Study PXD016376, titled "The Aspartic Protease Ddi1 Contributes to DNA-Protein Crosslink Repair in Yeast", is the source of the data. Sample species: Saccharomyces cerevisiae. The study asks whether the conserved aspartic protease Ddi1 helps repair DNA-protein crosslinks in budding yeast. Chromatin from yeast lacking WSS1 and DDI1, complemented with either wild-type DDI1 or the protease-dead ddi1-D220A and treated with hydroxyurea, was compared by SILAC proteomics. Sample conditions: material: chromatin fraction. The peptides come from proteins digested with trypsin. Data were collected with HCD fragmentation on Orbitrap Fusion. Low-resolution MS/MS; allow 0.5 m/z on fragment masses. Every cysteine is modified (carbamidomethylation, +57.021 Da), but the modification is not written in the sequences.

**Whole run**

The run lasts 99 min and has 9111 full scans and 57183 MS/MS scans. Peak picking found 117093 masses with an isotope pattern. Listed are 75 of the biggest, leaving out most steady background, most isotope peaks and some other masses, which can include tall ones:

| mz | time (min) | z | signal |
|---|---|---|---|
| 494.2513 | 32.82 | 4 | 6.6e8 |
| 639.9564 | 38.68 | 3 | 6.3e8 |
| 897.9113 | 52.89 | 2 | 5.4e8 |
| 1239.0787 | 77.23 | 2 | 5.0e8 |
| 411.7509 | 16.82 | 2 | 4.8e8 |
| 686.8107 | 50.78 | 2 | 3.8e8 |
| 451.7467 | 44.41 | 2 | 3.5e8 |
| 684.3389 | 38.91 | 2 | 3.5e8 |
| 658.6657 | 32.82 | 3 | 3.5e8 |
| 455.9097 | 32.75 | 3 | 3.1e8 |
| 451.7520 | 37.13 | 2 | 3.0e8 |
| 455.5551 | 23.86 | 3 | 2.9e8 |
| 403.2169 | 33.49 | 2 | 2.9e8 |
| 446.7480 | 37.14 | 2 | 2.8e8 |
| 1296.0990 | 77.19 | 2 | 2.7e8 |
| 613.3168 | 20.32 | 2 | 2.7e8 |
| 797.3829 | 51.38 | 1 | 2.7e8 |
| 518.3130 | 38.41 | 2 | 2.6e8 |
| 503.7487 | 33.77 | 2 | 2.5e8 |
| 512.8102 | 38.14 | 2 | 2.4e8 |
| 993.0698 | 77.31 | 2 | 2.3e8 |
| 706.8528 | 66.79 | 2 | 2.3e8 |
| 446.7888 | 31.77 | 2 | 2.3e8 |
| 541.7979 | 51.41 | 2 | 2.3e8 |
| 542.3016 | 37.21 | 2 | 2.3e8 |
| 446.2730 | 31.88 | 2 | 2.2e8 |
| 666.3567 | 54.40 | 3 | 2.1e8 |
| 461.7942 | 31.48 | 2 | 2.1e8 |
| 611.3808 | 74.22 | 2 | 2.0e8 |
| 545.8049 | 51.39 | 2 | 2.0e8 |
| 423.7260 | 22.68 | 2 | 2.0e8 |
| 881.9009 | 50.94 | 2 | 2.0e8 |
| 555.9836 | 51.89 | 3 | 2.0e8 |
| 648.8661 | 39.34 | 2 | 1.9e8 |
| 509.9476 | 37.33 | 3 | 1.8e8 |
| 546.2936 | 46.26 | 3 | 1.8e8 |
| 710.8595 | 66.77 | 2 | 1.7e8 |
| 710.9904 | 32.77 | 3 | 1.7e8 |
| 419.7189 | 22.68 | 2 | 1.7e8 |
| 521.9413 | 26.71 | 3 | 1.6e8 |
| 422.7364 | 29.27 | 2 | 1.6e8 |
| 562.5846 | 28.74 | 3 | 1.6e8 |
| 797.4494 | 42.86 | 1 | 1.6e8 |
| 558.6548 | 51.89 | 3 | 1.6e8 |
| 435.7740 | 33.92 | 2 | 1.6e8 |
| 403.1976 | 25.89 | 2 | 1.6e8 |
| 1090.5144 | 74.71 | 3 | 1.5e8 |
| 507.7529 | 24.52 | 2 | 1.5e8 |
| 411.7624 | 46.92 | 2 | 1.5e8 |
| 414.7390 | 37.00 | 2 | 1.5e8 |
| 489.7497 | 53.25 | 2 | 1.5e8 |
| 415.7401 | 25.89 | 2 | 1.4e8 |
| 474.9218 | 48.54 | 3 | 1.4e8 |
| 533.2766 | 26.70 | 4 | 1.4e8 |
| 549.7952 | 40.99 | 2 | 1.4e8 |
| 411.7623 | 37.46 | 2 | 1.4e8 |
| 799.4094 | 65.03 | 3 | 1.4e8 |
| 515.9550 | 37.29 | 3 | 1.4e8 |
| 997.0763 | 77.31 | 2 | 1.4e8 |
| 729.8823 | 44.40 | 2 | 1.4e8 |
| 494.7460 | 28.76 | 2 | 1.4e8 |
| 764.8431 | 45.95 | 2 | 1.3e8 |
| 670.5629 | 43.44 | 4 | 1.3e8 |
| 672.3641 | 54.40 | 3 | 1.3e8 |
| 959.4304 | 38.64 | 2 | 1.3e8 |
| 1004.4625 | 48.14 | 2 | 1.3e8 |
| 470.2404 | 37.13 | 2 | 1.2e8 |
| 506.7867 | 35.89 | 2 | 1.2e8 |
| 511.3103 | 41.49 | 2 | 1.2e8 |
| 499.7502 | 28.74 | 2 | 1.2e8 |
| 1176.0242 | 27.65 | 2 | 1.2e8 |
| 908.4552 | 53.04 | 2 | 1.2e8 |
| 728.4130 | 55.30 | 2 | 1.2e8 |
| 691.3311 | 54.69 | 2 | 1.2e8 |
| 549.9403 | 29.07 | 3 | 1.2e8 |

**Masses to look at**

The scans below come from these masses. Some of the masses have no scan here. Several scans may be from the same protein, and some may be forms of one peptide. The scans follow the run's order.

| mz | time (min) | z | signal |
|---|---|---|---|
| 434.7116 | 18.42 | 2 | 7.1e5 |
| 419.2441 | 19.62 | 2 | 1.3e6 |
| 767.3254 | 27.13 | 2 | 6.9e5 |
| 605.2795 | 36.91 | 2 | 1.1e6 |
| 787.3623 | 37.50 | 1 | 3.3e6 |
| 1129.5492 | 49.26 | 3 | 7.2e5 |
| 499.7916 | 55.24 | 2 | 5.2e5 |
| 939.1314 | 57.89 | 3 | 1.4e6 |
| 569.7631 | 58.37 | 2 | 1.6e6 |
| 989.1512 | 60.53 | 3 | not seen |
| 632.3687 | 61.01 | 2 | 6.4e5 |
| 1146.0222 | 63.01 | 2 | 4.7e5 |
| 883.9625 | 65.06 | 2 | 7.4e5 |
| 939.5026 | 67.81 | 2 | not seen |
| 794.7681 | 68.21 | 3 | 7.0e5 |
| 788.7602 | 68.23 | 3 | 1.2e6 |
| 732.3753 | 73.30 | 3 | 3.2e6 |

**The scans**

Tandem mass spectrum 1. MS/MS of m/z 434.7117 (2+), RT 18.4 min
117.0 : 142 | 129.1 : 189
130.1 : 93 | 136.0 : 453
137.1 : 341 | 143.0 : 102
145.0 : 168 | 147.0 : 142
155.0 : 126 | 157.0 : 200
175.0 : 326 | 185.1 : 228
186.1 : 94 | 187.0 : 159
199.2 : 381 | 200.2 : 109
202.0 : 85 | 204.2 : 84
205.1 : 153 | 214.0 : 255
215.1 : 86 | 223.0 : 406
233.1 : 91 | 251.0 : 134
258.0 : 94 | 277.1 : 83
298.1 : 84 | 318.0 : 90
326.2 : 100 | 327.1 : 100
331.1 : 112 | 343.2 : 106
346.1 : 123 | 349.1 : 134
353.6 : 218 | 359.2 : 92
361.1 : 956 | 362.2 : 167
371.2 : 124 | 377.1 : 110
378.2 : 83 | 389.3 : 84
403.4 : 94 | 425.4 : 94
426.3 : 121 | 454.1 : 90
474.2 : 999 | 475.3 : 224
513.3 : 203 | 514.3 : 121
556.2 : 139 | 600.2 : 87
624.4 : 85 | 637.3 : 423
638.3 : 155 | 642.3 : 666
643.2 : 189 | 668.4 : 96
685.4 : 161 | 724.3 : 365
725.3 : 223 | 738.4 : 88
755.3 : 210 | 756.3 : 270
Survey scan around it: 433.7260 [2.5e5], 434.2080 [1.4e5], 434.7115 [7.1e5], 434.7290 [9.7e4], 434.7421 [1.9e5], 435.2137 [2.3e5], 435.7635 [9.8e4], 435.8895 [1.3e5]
Ions assigned: 175.0 -> y1 +R, 361.1 -> y3 +GE, 474.2 -> y4 +I, 637.3 -> y5 +Y, 724.3 -> y6 +S, 145.0 -> b2 +GS, 214.0 -> b3-H2O, 377.1 -> b4-H2O, 117.0 -> a2, 136.0 -> immonium Y, 362.2 -> y3 isotope, 475.3 -> y4 isotope, 638.3 -> y5 isotope, 725.3 -> y6 isotope
Possible identities:
1. GSSYIGER, 0.99
Source protein: Uncharacterized protein YGR266W (YGR266W, P53326)

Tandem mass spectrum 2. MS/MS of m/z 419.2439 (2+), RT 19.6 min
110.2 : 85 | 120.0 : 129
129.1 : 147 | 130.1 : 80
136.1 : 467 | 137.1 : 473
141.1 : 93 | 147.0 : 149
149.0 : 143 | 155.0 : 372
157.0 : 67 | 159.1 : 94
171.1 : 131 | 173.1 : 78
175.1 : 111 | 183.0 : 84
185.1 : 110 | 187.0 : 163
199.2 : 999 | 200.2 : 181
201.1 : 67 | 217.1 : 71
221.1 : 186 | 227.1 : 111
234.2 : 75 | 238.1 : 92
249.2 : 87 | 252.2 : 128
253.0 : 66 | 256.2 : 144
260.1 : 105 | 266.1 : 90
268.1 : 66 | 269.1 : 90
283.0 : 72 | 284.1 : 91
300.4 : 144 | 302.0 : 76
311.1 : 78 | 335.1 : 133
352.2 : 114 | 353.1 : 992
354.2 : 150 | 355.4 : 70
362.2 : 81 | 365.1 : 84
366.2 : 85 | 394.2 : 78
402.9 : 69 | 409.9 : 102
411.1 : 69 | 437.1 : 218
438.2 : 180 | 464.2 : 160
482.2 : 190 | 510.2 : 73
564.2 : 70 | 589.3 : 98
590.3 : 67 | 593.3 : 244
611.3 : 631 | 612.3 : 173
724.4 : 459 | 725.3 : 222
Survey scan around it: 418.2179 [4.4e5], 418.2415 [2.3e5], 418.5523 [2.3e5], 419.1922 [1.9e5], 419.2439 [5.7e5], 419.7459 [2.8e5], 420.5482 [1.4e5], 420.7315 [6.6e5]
Ions assigned: 155.0 -> y1 +K(+8.01), 256.2 -> y2 +T, 353.1 -> y3 +P, 482.2 -> y4 +E, 611.3 -> y5 +E, 724.4 -> y6 +I, 227.1 -> b2 +II, 137.1 -> y1-H2O, 238.1 -> y2-H2O, 335.1 -> y3-H2O, 464.2 -> y4-H2O, 593.3 -> y5-H2O, 564.2 -> b5-H2O, 199.2 -> a2, 354.2 -> y3 isotope, 612.3 -> y5 isotope, 725.3 -> y6 isotope
Possible identities:
1. IIEEPTK(+8.01), 0.99
Source protein: Uncharacterized protein YGR266W (YGR266W, P53326)

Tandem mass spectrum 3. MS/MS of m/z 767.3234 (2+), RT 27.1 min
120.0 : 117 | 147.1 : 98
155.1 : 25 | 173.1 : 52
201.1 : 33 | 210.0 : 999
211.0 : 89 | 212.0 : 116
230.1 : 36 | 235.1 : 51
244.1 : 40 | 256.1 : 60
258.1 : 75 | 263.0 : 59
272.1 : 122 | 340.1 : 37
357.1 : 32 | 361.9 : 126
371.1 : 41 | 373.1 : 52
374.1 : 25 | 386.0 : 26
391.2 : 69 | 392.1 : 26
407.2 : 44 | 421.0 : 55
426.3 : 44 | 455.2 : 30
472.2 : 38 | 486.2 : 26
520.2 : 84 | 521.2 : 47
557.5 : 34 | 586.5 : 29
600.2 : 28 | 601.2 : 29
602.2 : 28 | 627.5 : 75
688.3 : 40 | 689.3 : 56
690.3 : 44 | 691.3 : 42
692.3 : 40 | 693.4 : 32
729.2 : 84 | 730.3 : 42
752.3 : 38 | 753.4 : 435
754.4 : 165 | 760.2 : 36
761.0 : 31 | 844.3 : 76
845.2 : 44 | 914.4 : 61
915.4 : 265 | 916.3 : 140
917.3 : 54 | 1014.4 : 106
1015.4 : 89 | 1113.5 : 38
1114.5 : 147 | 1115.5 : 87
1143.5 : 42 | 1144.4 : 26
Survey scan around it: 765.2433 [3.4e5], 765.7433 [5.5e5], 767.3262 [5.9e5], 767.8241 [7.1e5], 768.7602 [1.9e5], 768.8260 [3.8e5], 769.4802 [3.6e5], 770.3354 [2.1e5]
Ions assigned: 155.1 -> y1 +K(+8.01), 256.1 -> y2 +T, 371.1 -> y3 +D, 486.2 -> y4 +D, 600.2 -> y5 +N, 729.2 -> y6 +E, 844.3 -> y7 +D, 915.4 -> y8 +A, 1014.4 -> y9 +V, 1143.5 -> y10 +E, 263.0 -> b2 +FD, 391.2 -> b3 +Q, 520.2 -> b4 +E, 690.3 -> b6 +VA, 373.1 -> b3-H2O, 601.2 -> b5-H2O, 235.1 -> a2, 392.1 -> b3 isotope, 730.3 -> y6 isotope, 845.2 -> y7 isotope, 1144.4 -> y10 isotope
Possible identities:
1. FDQEVADENDDTK(+8.01), 0.99
Source protein: Phosphatidylinositol 4-kinase STT4 (STT4, P37297)

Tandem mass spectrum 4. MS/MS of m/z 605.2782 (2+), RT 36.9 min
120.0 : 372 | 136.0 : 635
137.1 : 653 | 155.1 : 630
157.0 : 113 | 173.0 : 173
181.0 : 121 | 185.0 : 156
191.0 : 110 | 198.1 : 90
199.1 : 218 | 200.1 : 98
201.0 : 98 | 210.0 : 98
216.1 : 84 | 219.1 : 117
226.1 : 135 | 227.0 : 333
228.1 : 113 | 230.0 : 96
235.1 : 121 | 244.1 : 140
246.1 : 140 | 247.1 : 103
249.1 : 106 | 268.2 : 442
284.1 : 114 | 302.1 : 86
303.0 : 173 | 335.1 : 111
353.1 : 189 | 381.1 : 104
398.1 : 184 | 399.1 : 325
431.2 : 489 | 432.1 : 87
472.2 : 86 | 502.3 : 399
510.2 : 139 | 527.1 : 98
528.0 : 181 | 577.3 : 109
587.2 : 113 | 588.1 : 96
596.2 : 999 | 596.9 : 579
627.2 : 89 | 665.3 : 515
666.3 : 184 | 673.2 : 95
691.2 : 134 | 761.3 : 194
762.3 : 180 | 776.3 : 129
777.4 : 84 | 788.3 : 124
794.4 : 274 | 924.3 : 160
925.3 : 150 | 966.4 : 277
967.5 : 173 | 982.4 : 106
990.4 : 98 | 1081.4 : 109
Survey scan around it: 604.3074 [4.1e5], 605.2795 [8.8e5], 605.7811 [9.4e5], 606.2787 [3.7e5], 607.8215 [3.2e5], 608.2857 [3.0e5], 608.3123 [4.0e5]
Ions assigned: 155.1 -> y1 +K(+8.01), 268.2 -> y2 +L, 431.2 -> y3 +Y, 502.3 -> y4 +A, 665.3 -> y5 +Y, 794.4 -> y6 +E, 966.4 -> y8 +GD, 1081.4 -> y9 +D, 244.1 -> b2 +QD, 137.1 -> y1-H2O, 226.1 -> b2-H2O, 227.0 -> b2-NH3, 284.1 -> b3-NH3, 398.1 -> b4-H2O, 399.1 -> b4-NH3, 527.1 -> b5-H2O, 528.0 -> b5-NH3, 691.2 -> b6-NH3, 761.3 -> b7-H2O, 924.3 -> b8-H2O, 216.1 -> a2, 596.2 -> parent-H2O++, 136.0 -> immonium Y, 432.1 -> y3 isotope, 666.3 -> y5 isotope, 967.5 -> y8 isotope
Possible identities:
1. QDGDEYAYLK(+8.01), 0.99
Source protein: Uncharacterized protein YGR266W (YGR266W, P53326)

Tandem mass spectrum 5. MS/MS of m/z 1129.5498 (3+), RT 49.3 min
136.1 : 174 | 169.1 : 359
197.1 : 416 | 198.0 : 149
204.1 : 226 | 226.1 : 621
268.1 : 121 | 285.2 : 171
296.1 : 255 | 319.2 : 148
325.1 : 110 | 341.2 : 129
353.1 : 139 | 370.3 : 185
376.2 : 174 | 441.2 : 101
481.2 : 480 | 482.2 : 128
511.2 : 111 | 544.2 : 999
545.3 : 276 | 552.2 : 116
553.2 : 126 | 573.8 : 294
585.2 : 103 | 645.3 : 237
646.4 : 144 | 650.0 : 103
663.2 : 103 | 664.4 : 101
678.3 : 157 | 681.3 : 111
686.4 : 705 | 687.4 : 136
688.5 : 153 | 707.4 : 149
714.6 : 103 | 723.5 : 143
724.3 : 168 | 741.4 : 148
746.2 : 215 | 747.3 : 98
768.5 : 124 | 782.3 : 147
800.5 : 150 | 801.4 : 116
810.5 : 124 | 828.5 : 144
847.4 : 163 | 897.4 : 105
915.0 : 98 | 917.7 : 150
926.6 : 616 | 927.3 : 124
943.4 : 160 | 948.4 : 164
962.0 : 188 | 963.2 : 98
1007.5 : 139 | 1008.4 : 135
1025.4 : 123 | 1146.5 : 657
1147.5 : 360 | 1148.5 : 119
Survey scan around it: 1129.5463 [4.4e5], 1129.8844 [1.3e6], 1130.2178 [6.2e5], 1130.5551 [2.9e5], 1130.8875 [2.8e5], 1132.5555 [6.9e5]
Ions assigned: 204.1 -> y2 +GK, 319.2 -> y3 +N(+0.98), 376.2 -> y4 +G, 544.2 -> y6 +PA, 645.3 -> y7 +T, 746.2 -> y8 +T, 847.4 -> y9 +T, 948.4 -> y10 +T, 1146.5 -> y12 +PT, 573.8 -> y12++, 686.4 -> y14++ +PQ, 828.5 -> y17++ +VGQ, 926.6 -> y19++ +PV, 962.0 -> y20++ +A, 553.2 -> b5, 681.3 -> b7 +GA, 782.3 -> b8 +T, 897.4 -> b9 +D, 1025.4 -> b11 +GA, 136.1 -> immonium Y, 545.3 -> y6 isotope, 747.3 -> y8 isotope, 1147.5 -> y12 isotope
Possible identities:
1. STYNSGATDGAGPITAAPVVGQPQPTTTTTPAGN(+0.98)GK, 0.98
Source protein: SUR7 family protein FMP45 (FMP45, Q07651)

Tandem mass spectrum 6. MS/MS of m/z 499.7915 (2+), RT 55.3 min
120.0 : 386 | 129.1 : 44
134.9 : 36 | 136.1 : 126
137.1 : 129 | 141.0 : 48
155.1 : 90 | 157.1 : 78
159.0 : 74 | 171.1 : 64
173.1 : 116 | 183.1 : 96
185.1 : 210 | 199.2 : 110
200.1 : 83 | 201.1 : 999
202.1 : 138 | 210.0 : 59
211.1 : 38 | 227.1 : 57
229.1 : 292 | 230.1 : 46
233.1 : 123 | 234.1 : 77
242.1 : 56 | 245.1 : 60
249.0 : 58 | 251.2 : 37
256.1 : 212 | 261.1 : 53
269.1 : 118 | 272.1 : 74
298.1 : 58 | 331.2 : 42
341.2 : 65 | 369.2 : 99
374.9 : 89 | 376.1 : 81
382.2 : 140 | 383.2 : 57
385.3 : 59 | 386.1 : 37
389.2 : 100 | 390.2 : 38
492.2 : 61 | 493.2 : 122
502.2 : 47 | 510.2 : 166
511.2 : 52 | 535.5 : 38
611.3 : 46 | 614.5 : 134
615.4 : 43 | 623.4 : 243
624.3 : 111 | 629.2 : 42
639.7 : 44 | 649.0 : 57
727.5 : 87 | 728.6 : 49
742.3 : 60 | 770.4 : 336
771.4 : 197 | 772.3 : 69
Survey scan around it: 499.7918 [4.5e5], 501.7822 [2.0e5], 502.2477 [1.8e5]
Ions assigned: 155.1 -> y1 +K(+8.01), 269.1 -> y2 +N, 382.2 -> y3 +L, 510.2 -> y4 +Q, 623.4 -> y5 +L, 770.4 -> y6 +F, 229.1 -> b2 +DL, 376.1 -> b3 +F, 137.1 -> y1-H2O, 251.2 -> y2-H2O, 201.1 -> a2, 120.0 -> immonium F, 511.2 -> y4 isotope, 624.3 -> y5 isotope, 771.4 -> y6 isotope
Possible identities:
1. DLFLQLNK(+8.01), 0.99
Source protein: Phosphatidylinositol 4-kinase STT4 (STT4, P37297)

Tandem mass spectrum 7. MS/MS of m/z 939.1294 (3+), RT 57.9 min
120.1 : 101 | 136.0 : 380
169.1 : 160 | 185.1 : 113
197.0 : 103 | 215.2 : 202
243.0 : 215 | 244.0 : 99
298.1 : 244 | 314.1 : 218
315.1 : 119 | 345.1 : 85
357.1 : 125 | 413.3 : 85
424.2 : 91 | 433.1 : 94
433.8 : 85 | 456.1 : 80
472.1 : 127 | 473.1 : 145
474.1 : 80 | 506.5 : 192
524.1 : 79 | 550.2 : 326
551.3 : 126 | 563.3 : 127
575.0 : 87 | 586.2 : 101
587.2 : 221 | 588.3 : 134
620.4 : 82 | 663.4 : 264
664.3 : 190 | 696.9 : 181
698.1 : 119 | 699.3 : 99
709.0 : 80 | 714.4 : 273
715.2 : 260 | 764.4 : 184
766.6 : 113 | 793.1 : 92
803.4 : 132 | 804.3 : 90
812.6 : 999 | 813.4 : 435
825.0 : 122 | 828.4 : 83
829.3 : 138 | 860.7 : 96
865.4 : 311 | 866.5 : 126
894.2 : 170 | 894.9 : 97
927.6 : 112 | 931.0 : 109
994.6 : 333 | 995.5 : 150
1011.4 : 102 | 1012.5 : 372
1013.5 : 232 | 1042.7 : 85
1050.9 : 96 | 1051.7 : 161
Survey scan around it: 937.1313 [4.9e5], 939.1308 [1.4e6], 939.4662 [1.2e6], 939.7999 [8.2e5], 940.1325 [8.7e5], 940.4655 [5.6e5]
Ions assigned: 185.1 -> y1 +R(+10.01), 314.1 -> y2 +E, 413.3 -> y3 +V, 550.2 -> y4 +H, 663.4 -> y5 +I, 764.4 -> y6 +T, 865.4 -> y7 +T, 1012.5 -> y8 +F, 563.3 -> y9++ +L, 620.4 -> y11++ +GG, 714.4 -> y13++ +TS, 812.6 -> y15++ +PV, 894.2 -> y16++ +Y, 994.6 -> y18++ +NS, 243.0 -> b2 +LE, 357.1 -> b3 +N, 472.1 -> b4 +D, 587.2 -> b5 +D, 828.4 -> b7 +QI, 1011.4 -> b9-H2O, 215.2 -> a2, 120.1 -> immonium F, 136.0 -> immonium Y, 551.3 -> y4 isotope, 866.5 -> y7 isotope, 1013.5 -> y8 isotope
Possible identities:
1. LENDDQINSYPVTSGGLFTTIHVER(+10.01), 0.99
Source protein: Uncharacterized protein YGR266W (YGR266W, P53326)

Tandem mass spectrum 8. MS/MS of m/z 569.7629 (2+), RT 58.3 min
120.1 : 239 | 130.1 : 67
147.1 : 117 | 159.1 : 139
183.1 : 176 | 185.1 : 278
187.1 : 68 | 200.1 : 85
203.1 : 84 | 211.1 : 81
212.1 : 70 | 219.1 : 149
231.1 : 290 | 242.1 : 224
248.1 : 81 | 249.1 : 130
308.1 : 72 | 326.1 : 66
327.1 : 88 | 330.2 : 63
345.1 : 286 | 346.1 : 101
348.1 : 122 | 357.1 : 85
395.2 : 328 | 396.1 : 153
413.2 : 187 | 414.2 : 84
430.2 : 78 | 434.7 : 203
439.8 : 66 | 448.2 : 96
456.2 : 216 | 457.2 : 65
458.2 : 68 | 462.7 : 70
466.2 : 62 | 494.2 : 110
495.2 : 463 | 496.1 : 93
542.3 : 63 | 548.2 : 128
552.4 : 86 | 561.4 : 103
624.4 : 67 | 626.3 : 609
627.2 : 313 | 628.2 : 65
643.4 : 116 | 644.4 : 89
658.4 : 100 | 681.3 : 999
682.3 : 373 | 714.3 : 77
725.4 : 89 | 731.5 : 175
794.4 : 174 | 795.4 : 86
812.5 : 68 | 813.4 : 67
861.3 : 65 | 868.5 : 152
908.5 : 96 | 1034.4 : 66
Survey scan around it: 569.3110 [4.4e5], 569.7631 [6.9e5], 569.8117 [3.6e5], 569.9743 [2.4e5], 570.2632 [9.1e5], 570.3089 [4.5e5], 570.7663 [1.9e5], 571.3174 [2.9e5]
Ions assigned: 185.1 -> y1 +R(+10.01), 348.1 -> y2 +Y, 495.2 -> y3 +F, 681.3 -> y4 +W, 794.4 -> y5 +I, 908.5 -> y6 +N, 231.1 -> b2 +DD, 345.1 -> b3 +N, 458.2 -> b4 +I, 330.2 -> y2-H2O, 327.1 -> b3-H2O, 626.3 -> b5-H2O, 203.1 -> a2, 430.2 -> a4, 120.1 -> immonium F, 159.1 -> immonium W, 496.1 -> y3 isotope, 627.2 -> b5-H2O isotope, 682.3 -> y4 isotope, 795.4 -> y5 isotope
Possible identities:
1. DDNIWFYR(+10.01), 0.99
Source protein: Uncharacterized protein YGR266W (YGR266W, P53326)

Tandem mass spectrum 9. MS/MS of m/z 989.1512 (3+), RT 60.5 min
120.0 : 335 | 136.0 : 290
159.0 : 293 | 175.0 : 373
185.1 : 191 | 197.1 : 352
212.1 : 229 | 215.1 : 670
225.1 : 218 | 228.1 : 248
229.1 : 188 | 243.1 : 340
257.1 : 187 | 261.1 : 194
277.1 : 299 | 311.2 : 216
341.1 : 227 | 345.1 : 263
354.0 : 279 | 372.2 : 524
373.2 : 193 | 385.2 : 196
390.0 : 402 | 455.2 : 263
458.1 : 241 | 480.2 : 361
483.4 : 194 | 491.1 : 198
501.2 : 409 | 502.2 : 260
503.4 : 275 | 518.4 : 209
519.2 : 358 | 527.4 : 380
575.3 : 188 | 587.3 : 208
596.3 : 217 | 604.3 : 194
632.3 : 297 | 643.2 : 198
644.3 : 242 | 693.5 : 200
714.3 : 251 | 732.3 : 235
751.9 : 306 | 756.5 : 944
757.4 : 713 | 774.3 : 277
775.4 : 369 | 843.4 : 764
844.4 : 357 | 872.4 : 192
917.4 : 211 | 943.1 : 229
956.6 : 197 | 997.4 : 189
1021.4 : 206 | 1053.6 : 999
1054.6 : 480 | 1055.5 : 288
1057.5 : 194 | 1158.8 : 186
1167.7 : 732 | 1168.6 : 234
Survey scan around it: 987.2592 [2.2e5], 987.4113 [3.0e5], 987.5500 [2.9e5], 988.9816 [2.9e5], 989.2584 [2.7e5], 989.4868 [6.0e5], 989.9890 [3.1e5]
Ions assigned: 175.0 -> y1 +R, 345.1 -> y3 +AV, 756.5 -> y7, 1053.6 -> y10 +PLS, 527.4 -> y10++, 1167.7 -> y11 +N, 997.4 -> y18++, 243.1 -> b2 +EL, 372.2 -> b3 +E, 519.2 -> b4 +F, 632.3 -> b5 +L, 774.3 -> b13++, 225.1 -> b2-H2O, 501.2 -> b4-H2O, 215.1 -> a2, 604.3 -> a5, 843.4 -> b7 or y8, 956.6 -> y9 or b16++, 120.0 -> immonium F, 136.0 -> immonium Y, 1054.6 -> y10 isotope, 1168.6 -> y11 isotope
Possible identities:
1. ELEFLPNESTHSYSYNPLSPNSLAVR via the M+1 peak, 0.95
Source protein: Serine/threonine-protein kinase PSK1 (PSK1, P31374)

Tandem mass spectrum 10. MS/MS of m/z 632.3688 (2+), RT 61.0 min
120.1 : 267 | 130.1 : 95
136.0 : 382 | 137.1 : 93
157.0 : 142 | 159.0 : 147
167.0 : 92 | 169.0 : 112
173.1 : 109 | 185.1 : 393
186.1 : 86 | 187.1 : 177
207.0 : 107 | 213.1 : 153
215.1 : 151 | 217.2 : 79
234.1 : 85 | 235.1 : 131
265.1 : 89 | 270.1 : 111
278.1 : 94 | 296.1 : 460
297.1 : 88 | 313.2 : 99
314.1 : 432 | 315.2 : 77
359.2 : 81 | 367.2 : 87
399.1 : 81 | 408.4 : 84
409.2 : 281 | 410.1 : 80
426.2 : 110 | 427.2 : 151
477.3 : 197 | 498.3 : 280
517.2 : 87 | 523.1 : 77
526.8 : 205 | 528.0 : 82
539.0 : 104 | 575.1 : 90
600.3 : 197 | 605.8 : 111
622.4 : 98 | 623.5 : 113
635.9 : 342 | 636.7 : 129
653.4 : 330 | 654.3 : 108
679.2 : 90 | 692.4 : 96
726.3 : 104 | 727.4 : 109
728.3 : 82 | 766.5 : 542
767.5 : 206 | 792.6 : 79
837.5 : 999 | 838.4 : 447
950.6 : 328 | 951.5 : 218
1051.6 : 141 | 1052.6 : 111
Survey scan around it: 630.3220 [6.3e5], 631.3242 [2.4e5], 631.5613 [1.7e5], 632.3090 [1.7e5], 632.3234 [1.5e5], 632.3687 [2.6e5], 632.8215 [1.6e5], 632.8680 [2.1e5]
Ions assigned: 313.2 -> y2 +QR(+10.01), 426.2 -> y3 +L, 653.4 -> y5 +NL, 766.5 -> y6 +I, 837.5 -> y7 +A, 950.6 -> y8 +L, 1051.6 -> y9 +T, 213.1 -> b2 +DP, 314.1 -> b3 +T, 427.2 -> b4 +L, 498.3 -> b5 +A, 167.0 -> y1-H2O, 296.1 -> b3-H2O, 185.1 -> y1 or a2, 409.2 -> b4-H2O or y3-NH3, 623.5 -> parent-H2O++, 654.3 -> y5 isotope, 767.5 -> y6 isotope, 1052.6 -> y9 isotope
Possible identities:
1. DPTLAINLLQR(+10.01), 0.99
Source protein: Phosphatidylinositol 4-kinase STT4 (STT4, P37297)

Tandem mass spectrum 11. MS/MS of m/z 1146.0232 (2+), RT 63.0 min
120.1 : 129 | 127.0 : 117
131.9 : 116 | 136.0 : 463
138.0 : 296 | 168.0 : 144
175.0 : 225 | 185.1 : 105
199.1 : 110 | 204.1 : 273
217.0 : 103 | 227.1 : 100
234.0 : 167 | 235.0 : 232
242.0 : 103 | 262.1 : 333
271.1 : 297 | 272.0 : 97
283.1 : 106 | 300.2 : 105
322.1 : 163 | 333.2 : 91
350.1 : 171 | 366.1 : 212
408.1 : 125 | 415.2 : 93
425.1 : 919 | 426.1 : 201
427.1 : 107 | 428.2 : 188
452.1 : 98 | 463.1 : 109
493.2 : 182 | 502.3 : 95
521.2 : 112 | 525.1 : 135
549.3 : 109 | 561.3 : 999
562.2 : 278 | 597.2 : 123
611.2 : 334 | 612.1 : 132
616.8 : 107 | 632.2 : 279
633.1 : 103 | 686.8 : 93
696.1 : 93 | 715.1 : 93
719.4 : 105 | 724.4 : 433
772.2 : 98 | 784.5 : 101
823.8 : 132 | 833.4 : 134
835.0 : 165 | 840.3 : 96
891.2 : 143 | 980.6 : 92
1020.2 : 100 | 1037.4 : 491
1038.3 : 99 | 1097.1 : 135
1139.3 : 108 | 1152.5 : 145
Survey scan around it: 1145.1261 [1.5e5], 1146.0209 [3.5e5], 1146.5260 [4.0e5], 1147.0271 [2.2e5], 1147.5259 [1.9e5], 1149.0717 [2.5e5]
Ions assigned: 175.0 -> y1 +R, 561.3 -> y5, 632.2 -> y6 +A, 719.4 -> y7 +S, 833.4 -> y8 +N, 1037.4 -> y10 +GF, 1152.5 -> y11 +N(+0.98), 784.5 -> y15++, 262.1 -> b2 +NF, 425.1 -> b3 +Y, 611.2 -> b4 +W, 724.4 -> b5 +L, 408.1 -> b3-NH3, 234.0 -> a2, 120.1 -> immonium F, 136.0 -> immonium Y, 426.1 -> b3 isotope, 562.2 -> y5 isotope, 612.1 -> b4 isotope, 633.1 -> y6 isotope
Possible identities:
1. NFYWLQADTN(+0.98)GFNSAPSTTR, 0.99
Source protein: SUR7 family protein FMP45 (FMP45, Q07651)

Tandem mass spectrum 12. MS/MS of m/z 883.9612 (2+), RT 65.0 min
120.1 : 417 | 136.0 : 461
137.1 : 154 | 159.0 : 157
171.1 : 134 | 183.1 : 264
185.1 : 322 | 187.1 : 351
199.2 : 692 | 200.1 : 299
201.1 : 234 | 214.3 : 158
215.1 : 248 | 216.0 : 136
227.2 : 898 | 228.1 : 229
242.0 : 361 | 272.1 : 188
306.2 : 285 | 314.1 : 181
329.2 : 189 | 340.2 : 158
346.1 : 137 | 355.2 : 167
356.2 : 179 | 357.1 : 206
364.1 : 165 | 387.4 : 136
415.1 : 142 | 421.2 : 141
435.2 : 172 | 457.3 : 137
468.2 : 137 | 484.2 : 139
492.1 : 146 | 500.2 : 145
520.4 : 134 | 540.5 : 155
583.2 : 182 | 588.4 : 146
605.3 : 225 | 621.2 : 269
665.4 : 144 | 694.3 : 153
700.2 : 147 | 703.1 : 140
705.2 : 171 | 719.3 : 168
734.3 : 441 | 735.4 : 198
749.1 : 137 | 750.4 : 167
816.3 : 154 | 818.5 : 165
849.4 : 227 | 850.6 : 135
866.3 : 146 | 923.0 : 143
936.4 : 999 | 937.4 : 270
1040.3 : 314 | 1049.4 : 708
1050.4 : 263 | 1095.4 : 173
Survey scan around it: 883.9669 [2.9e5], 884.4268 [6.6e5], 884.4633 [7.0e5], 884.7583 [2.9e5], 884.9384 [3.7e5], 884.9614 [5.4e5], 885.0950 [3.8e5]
Ions assigned: 185.1 -> y1 +R(+10.01), 272.1 -> y2 +S, 435.2 -> y3 +Y, 621.2 -> y5 +GE, 734.3 -> y6 +L, 849.4 -> y7 +D, 936.4 -> y8 +S, 1049.4 -> y9 +I, 227.2 -> b2 +IL, 340.2 -> b3 +L, 468.2 -> b4 +Q, 199.2 -> a2, 136.0 -> immonium Y, 735.4 -> y6 isotope, 850.6 -> y7 isotope, 937.4 -> y8 isotope, 1050.4 -> y9 isotope
Possible identities:
1. ILLQSYISDLGEYSR(+10.01), 0.99
Source protein: Phosphatidylinositol 4-kinase STT4 (STT4, P37297)

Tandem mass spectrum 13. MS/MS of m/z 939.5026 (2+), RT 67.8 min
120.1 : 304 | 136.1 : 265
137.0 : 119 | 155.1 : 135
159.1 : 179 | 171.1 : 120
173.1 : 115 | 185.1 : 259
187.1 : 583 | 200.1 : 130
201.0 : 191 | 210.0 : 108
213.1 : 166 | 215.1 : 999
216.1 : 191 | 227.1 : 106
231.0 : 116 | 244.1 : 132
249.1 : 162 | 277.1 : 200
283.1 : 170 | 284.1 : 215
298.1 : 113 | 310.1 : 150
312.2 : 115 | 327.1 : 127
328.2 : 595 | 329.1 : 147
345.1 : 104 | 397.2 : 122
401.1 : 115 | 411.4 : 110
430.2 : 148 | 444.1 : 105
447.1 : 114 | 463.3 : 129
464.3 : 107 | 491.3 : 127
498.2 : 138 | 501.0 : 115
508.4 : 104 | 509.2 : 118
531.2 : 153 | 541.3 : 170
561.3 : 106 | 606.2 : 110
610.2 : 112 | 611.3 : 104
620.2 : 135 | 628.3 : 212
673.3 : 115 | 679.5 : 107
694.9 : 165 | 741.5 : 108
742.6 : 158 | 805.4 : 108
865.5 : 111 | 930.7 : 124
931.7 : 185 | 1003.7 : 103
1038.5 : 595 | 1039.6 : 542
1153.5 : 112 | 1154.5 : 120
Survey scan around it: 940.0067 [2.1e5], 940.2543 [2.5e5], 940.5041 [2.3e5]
Ions assigned: 155.1 -> y1 +K(+8.01), 284.1 -> y2 +E, 397.2 -> y3 +I, 541.3 -> y5 +GS, 628.3 -> y6 +S, 741.5 -> y7 +L, 1038.5 -> y10 +PSI, 1153.5 -> y11 +D, 215.1 -> b2 +TL, 328.2 -> b3 +L, 491.3 -> b4 +Y, 310.1 -> b3-H2O, 620.2 -> b5-H2O, 187.1 -> a2, 463.3 -> a4, 610.2 -> a5 or y6-H2O, 930.7 -> parent-H2O++, 120.1 -> immonium F, 136.1 -> immonium Y
Possible identities:
1. TLLYFSDPSILSGSIEK(+8.01), 0.99
Source protein: Phosphatidylinositol 4-kinase STT4 (STT4, P37297)

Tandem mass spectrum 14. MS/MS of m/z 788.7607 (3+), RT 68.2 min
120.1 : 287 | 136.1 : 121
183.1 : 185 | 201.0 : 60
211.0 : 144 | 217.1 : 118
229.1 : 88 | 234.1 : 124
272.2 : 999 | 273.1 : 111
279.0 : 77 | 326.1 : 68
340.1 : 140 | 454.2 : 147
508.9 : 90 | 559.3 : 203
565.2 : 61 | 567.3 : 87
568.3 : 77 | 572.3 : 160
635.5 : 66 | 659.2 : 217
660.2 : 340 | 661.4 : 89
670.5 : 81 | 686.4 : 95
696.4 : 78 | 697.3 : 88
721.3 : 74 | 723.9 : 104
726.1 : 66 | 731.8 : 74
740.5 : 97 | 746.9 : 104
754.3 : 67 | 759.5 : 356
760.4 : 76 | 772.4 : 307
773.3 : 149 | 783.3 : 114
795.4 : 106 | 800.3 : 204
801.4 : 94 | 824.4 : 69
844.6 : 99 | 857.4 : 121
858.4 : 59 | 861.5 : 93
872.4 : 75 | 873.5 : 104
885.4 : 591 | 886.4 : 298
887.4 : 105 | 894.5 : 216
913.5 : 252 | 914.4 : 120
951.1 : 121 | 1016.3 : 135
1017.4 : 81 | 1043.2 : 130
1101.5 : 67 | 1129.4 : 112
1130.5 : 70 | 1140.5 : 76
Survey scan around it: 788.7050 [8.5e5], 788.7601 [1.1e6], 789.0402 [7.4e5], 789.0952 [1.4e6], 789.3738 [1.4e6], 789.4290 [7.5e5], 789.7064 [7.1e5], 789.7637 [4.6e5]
Ions assigned: 234.1 -> y2 +SK, 572.3 -> y5 +PQL, 686.4 -> y6 +N, 800.3 -> y7 +N, 913.5 -> y8 +L, 1140.5 -> y10 +NL, 635.5 -> y11++ +E, 740.5 -> y13++ +PI, 136.1 -> b2++ +RN, 229.1 -> b3++ +W, 659.2 -> b5 +SD, 772.4 -> b6 +I, 885.4 -> b7 +I, 217.1 -> y2-NH3, 844.6 -> y15-H2O++, 754.3 -> b6-H2O, 857.4 -> a7, 773.3 -> b6 isotope, 801.4 -> y7 isotope, 886.4 -> b7 isotope, 914.4 -> y8 isotope
Possible identities:
1. RNWSDIIPIENLLNNPQLSK, 0.99
Source protein: Uncharacterized protein YGR266W (YGR266W, P53326)

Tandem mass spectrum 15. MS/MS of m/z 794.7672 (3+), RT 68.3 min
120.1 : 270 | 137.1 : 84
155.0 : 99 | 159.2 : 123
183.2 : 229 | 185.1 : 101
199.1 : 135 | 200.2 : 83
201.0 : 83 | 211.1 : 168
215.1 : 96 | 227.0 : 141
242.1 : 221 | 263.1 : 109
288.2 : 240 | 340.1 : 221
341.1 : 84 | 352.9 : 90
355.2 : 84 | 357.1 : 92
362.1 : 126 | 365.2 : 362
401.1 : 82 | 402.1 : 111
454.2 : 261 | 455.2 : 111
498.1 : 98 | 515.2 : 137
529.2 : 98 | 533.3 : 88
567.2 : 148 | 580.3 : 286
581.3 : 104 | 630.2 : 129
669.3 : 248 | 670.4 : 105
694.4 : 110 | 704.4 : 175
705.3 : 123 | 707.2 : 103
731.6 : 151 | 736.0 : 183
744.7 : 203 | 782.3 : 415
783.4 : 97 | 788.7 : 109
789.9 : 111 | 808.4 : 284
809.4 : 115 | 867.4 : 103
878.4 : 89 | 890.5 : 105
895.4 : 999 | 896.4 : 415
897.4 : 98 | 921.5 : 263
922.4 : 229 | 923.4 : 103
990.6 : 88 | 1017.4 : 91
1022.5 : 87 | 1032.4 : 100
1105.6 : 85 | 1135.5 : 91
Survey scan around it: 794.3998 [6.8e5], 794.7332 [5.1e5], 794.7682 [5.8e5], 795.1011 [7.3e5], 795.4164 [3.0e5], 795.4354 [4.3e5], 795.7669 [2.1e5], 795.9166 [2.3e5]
Ions assigned: 155.0 -> y1 +K(+8.01), 242.1 -> y2 +S, 355.2 -> y3 +L, 580.3 -> y5 +PQ, 694.4 -> y6 +N, 808.4 -> y7 +N, 921.5 -> y8 +L, 744.7 -> y13++, 669.3 -> b5, 782.3 -> b6 +I, 895.4 -> b7 +I, 1105.6 -> b9 +PI, 731.6 -> b12++ +ENL, 137.1 -> y1-H2O, 878.4 -> b7-NH3, 159.2 -> immonium W, 581.3 -> y5 isotope, 670.4 -> b5 isotope, 783.4 -> b6 isotope, 809.4 -> y7 isotope, 896.4 -> b7 isotope
Possible identities:
1. R(+10.01)NWSDIIPIENLLNNPQLSK(+8.01), 0.99
Source protein: Uncharacterized protein YGR266W (YGR266W, P53326)

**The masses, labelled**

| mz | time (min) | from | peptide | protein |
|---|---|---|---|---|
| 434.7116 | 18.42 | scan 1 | GSSYIGER | YGR266W |
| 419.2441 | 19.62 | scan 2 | IIEEPTK(+8.01) | YGR266W |
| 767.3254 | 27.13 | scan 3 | FDQEVADENDDTK(+8.01) | STT4 |
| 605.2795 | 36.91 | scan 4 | QDGDEYAYLK(+8.01) | YGR266W |
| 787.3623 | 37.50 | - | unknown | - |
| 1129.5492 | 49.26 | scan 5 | STYNSGATDGAGPITAAPVVGQPQPTTTTTPAGN(+0.98)GK | FMP45 |
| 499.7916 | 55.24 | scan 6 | DLFLQLNK(+8.01) | STT4 |
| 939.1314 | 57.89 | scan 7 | LENDDQINSYPVTSGGLFTTIHVER(+10.01) | YGR266W |
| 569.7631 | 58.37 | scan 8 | DDNIWFYR(+10.01) | YGR266W |
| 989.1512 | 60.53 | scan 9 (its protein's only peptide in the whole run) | ELEFLPNESTHSYSYNPLSPNSLAVR via the M+1 peak | PSK1 (rests on one peptide) |
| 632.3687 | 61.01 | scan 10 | DPTLAINLLQR(+10.01) | STT4 |
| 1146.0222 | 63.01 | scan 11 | NFYWLQADTN(+0.98)GFNSAPSTTR | FMP45 |
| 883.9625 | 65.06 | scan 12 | ILLQSYISDLGEYSR(+10.01) | STT4 |
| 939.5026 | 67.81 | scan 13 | TLLYFSDPSILSGSIEK(+8.01) | STT4 |
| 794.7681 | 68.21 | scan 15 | R(+10.01)NWSDIIPIENLLNNPQLSK(+8.01) | YGR266W |
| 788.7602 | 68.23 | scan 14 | RNWSDIIPIENLLNNPQLSK | YGR266W |
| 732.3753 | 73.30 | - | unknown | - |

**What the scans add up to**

- Scans 1, 2, 4, 7, 8, 14 and 15: 6 peptides of Uncharacterized protein YGR266W (YGR266W, P53326). These scans cover residues 106-113, 322-331, 342-349, 525-531, 597-616 and 640-664 of its 701 residues.
- Scans 3, 6, 10, 12 and 13: 5 peptides of Phosphatidylinositol 4-kinase STT4 (STT4, P37297). These scans cover residues 277-289, 808-824, 971-985, 1302-1309 and 1366-1376 of its 1900 residues.
- Scans 5 and 11: 2 peptides of SUR7 family protein FMP45 (FMP45, Q07651). These scans cover residues 38-57 and 242-277 of its 309 residues.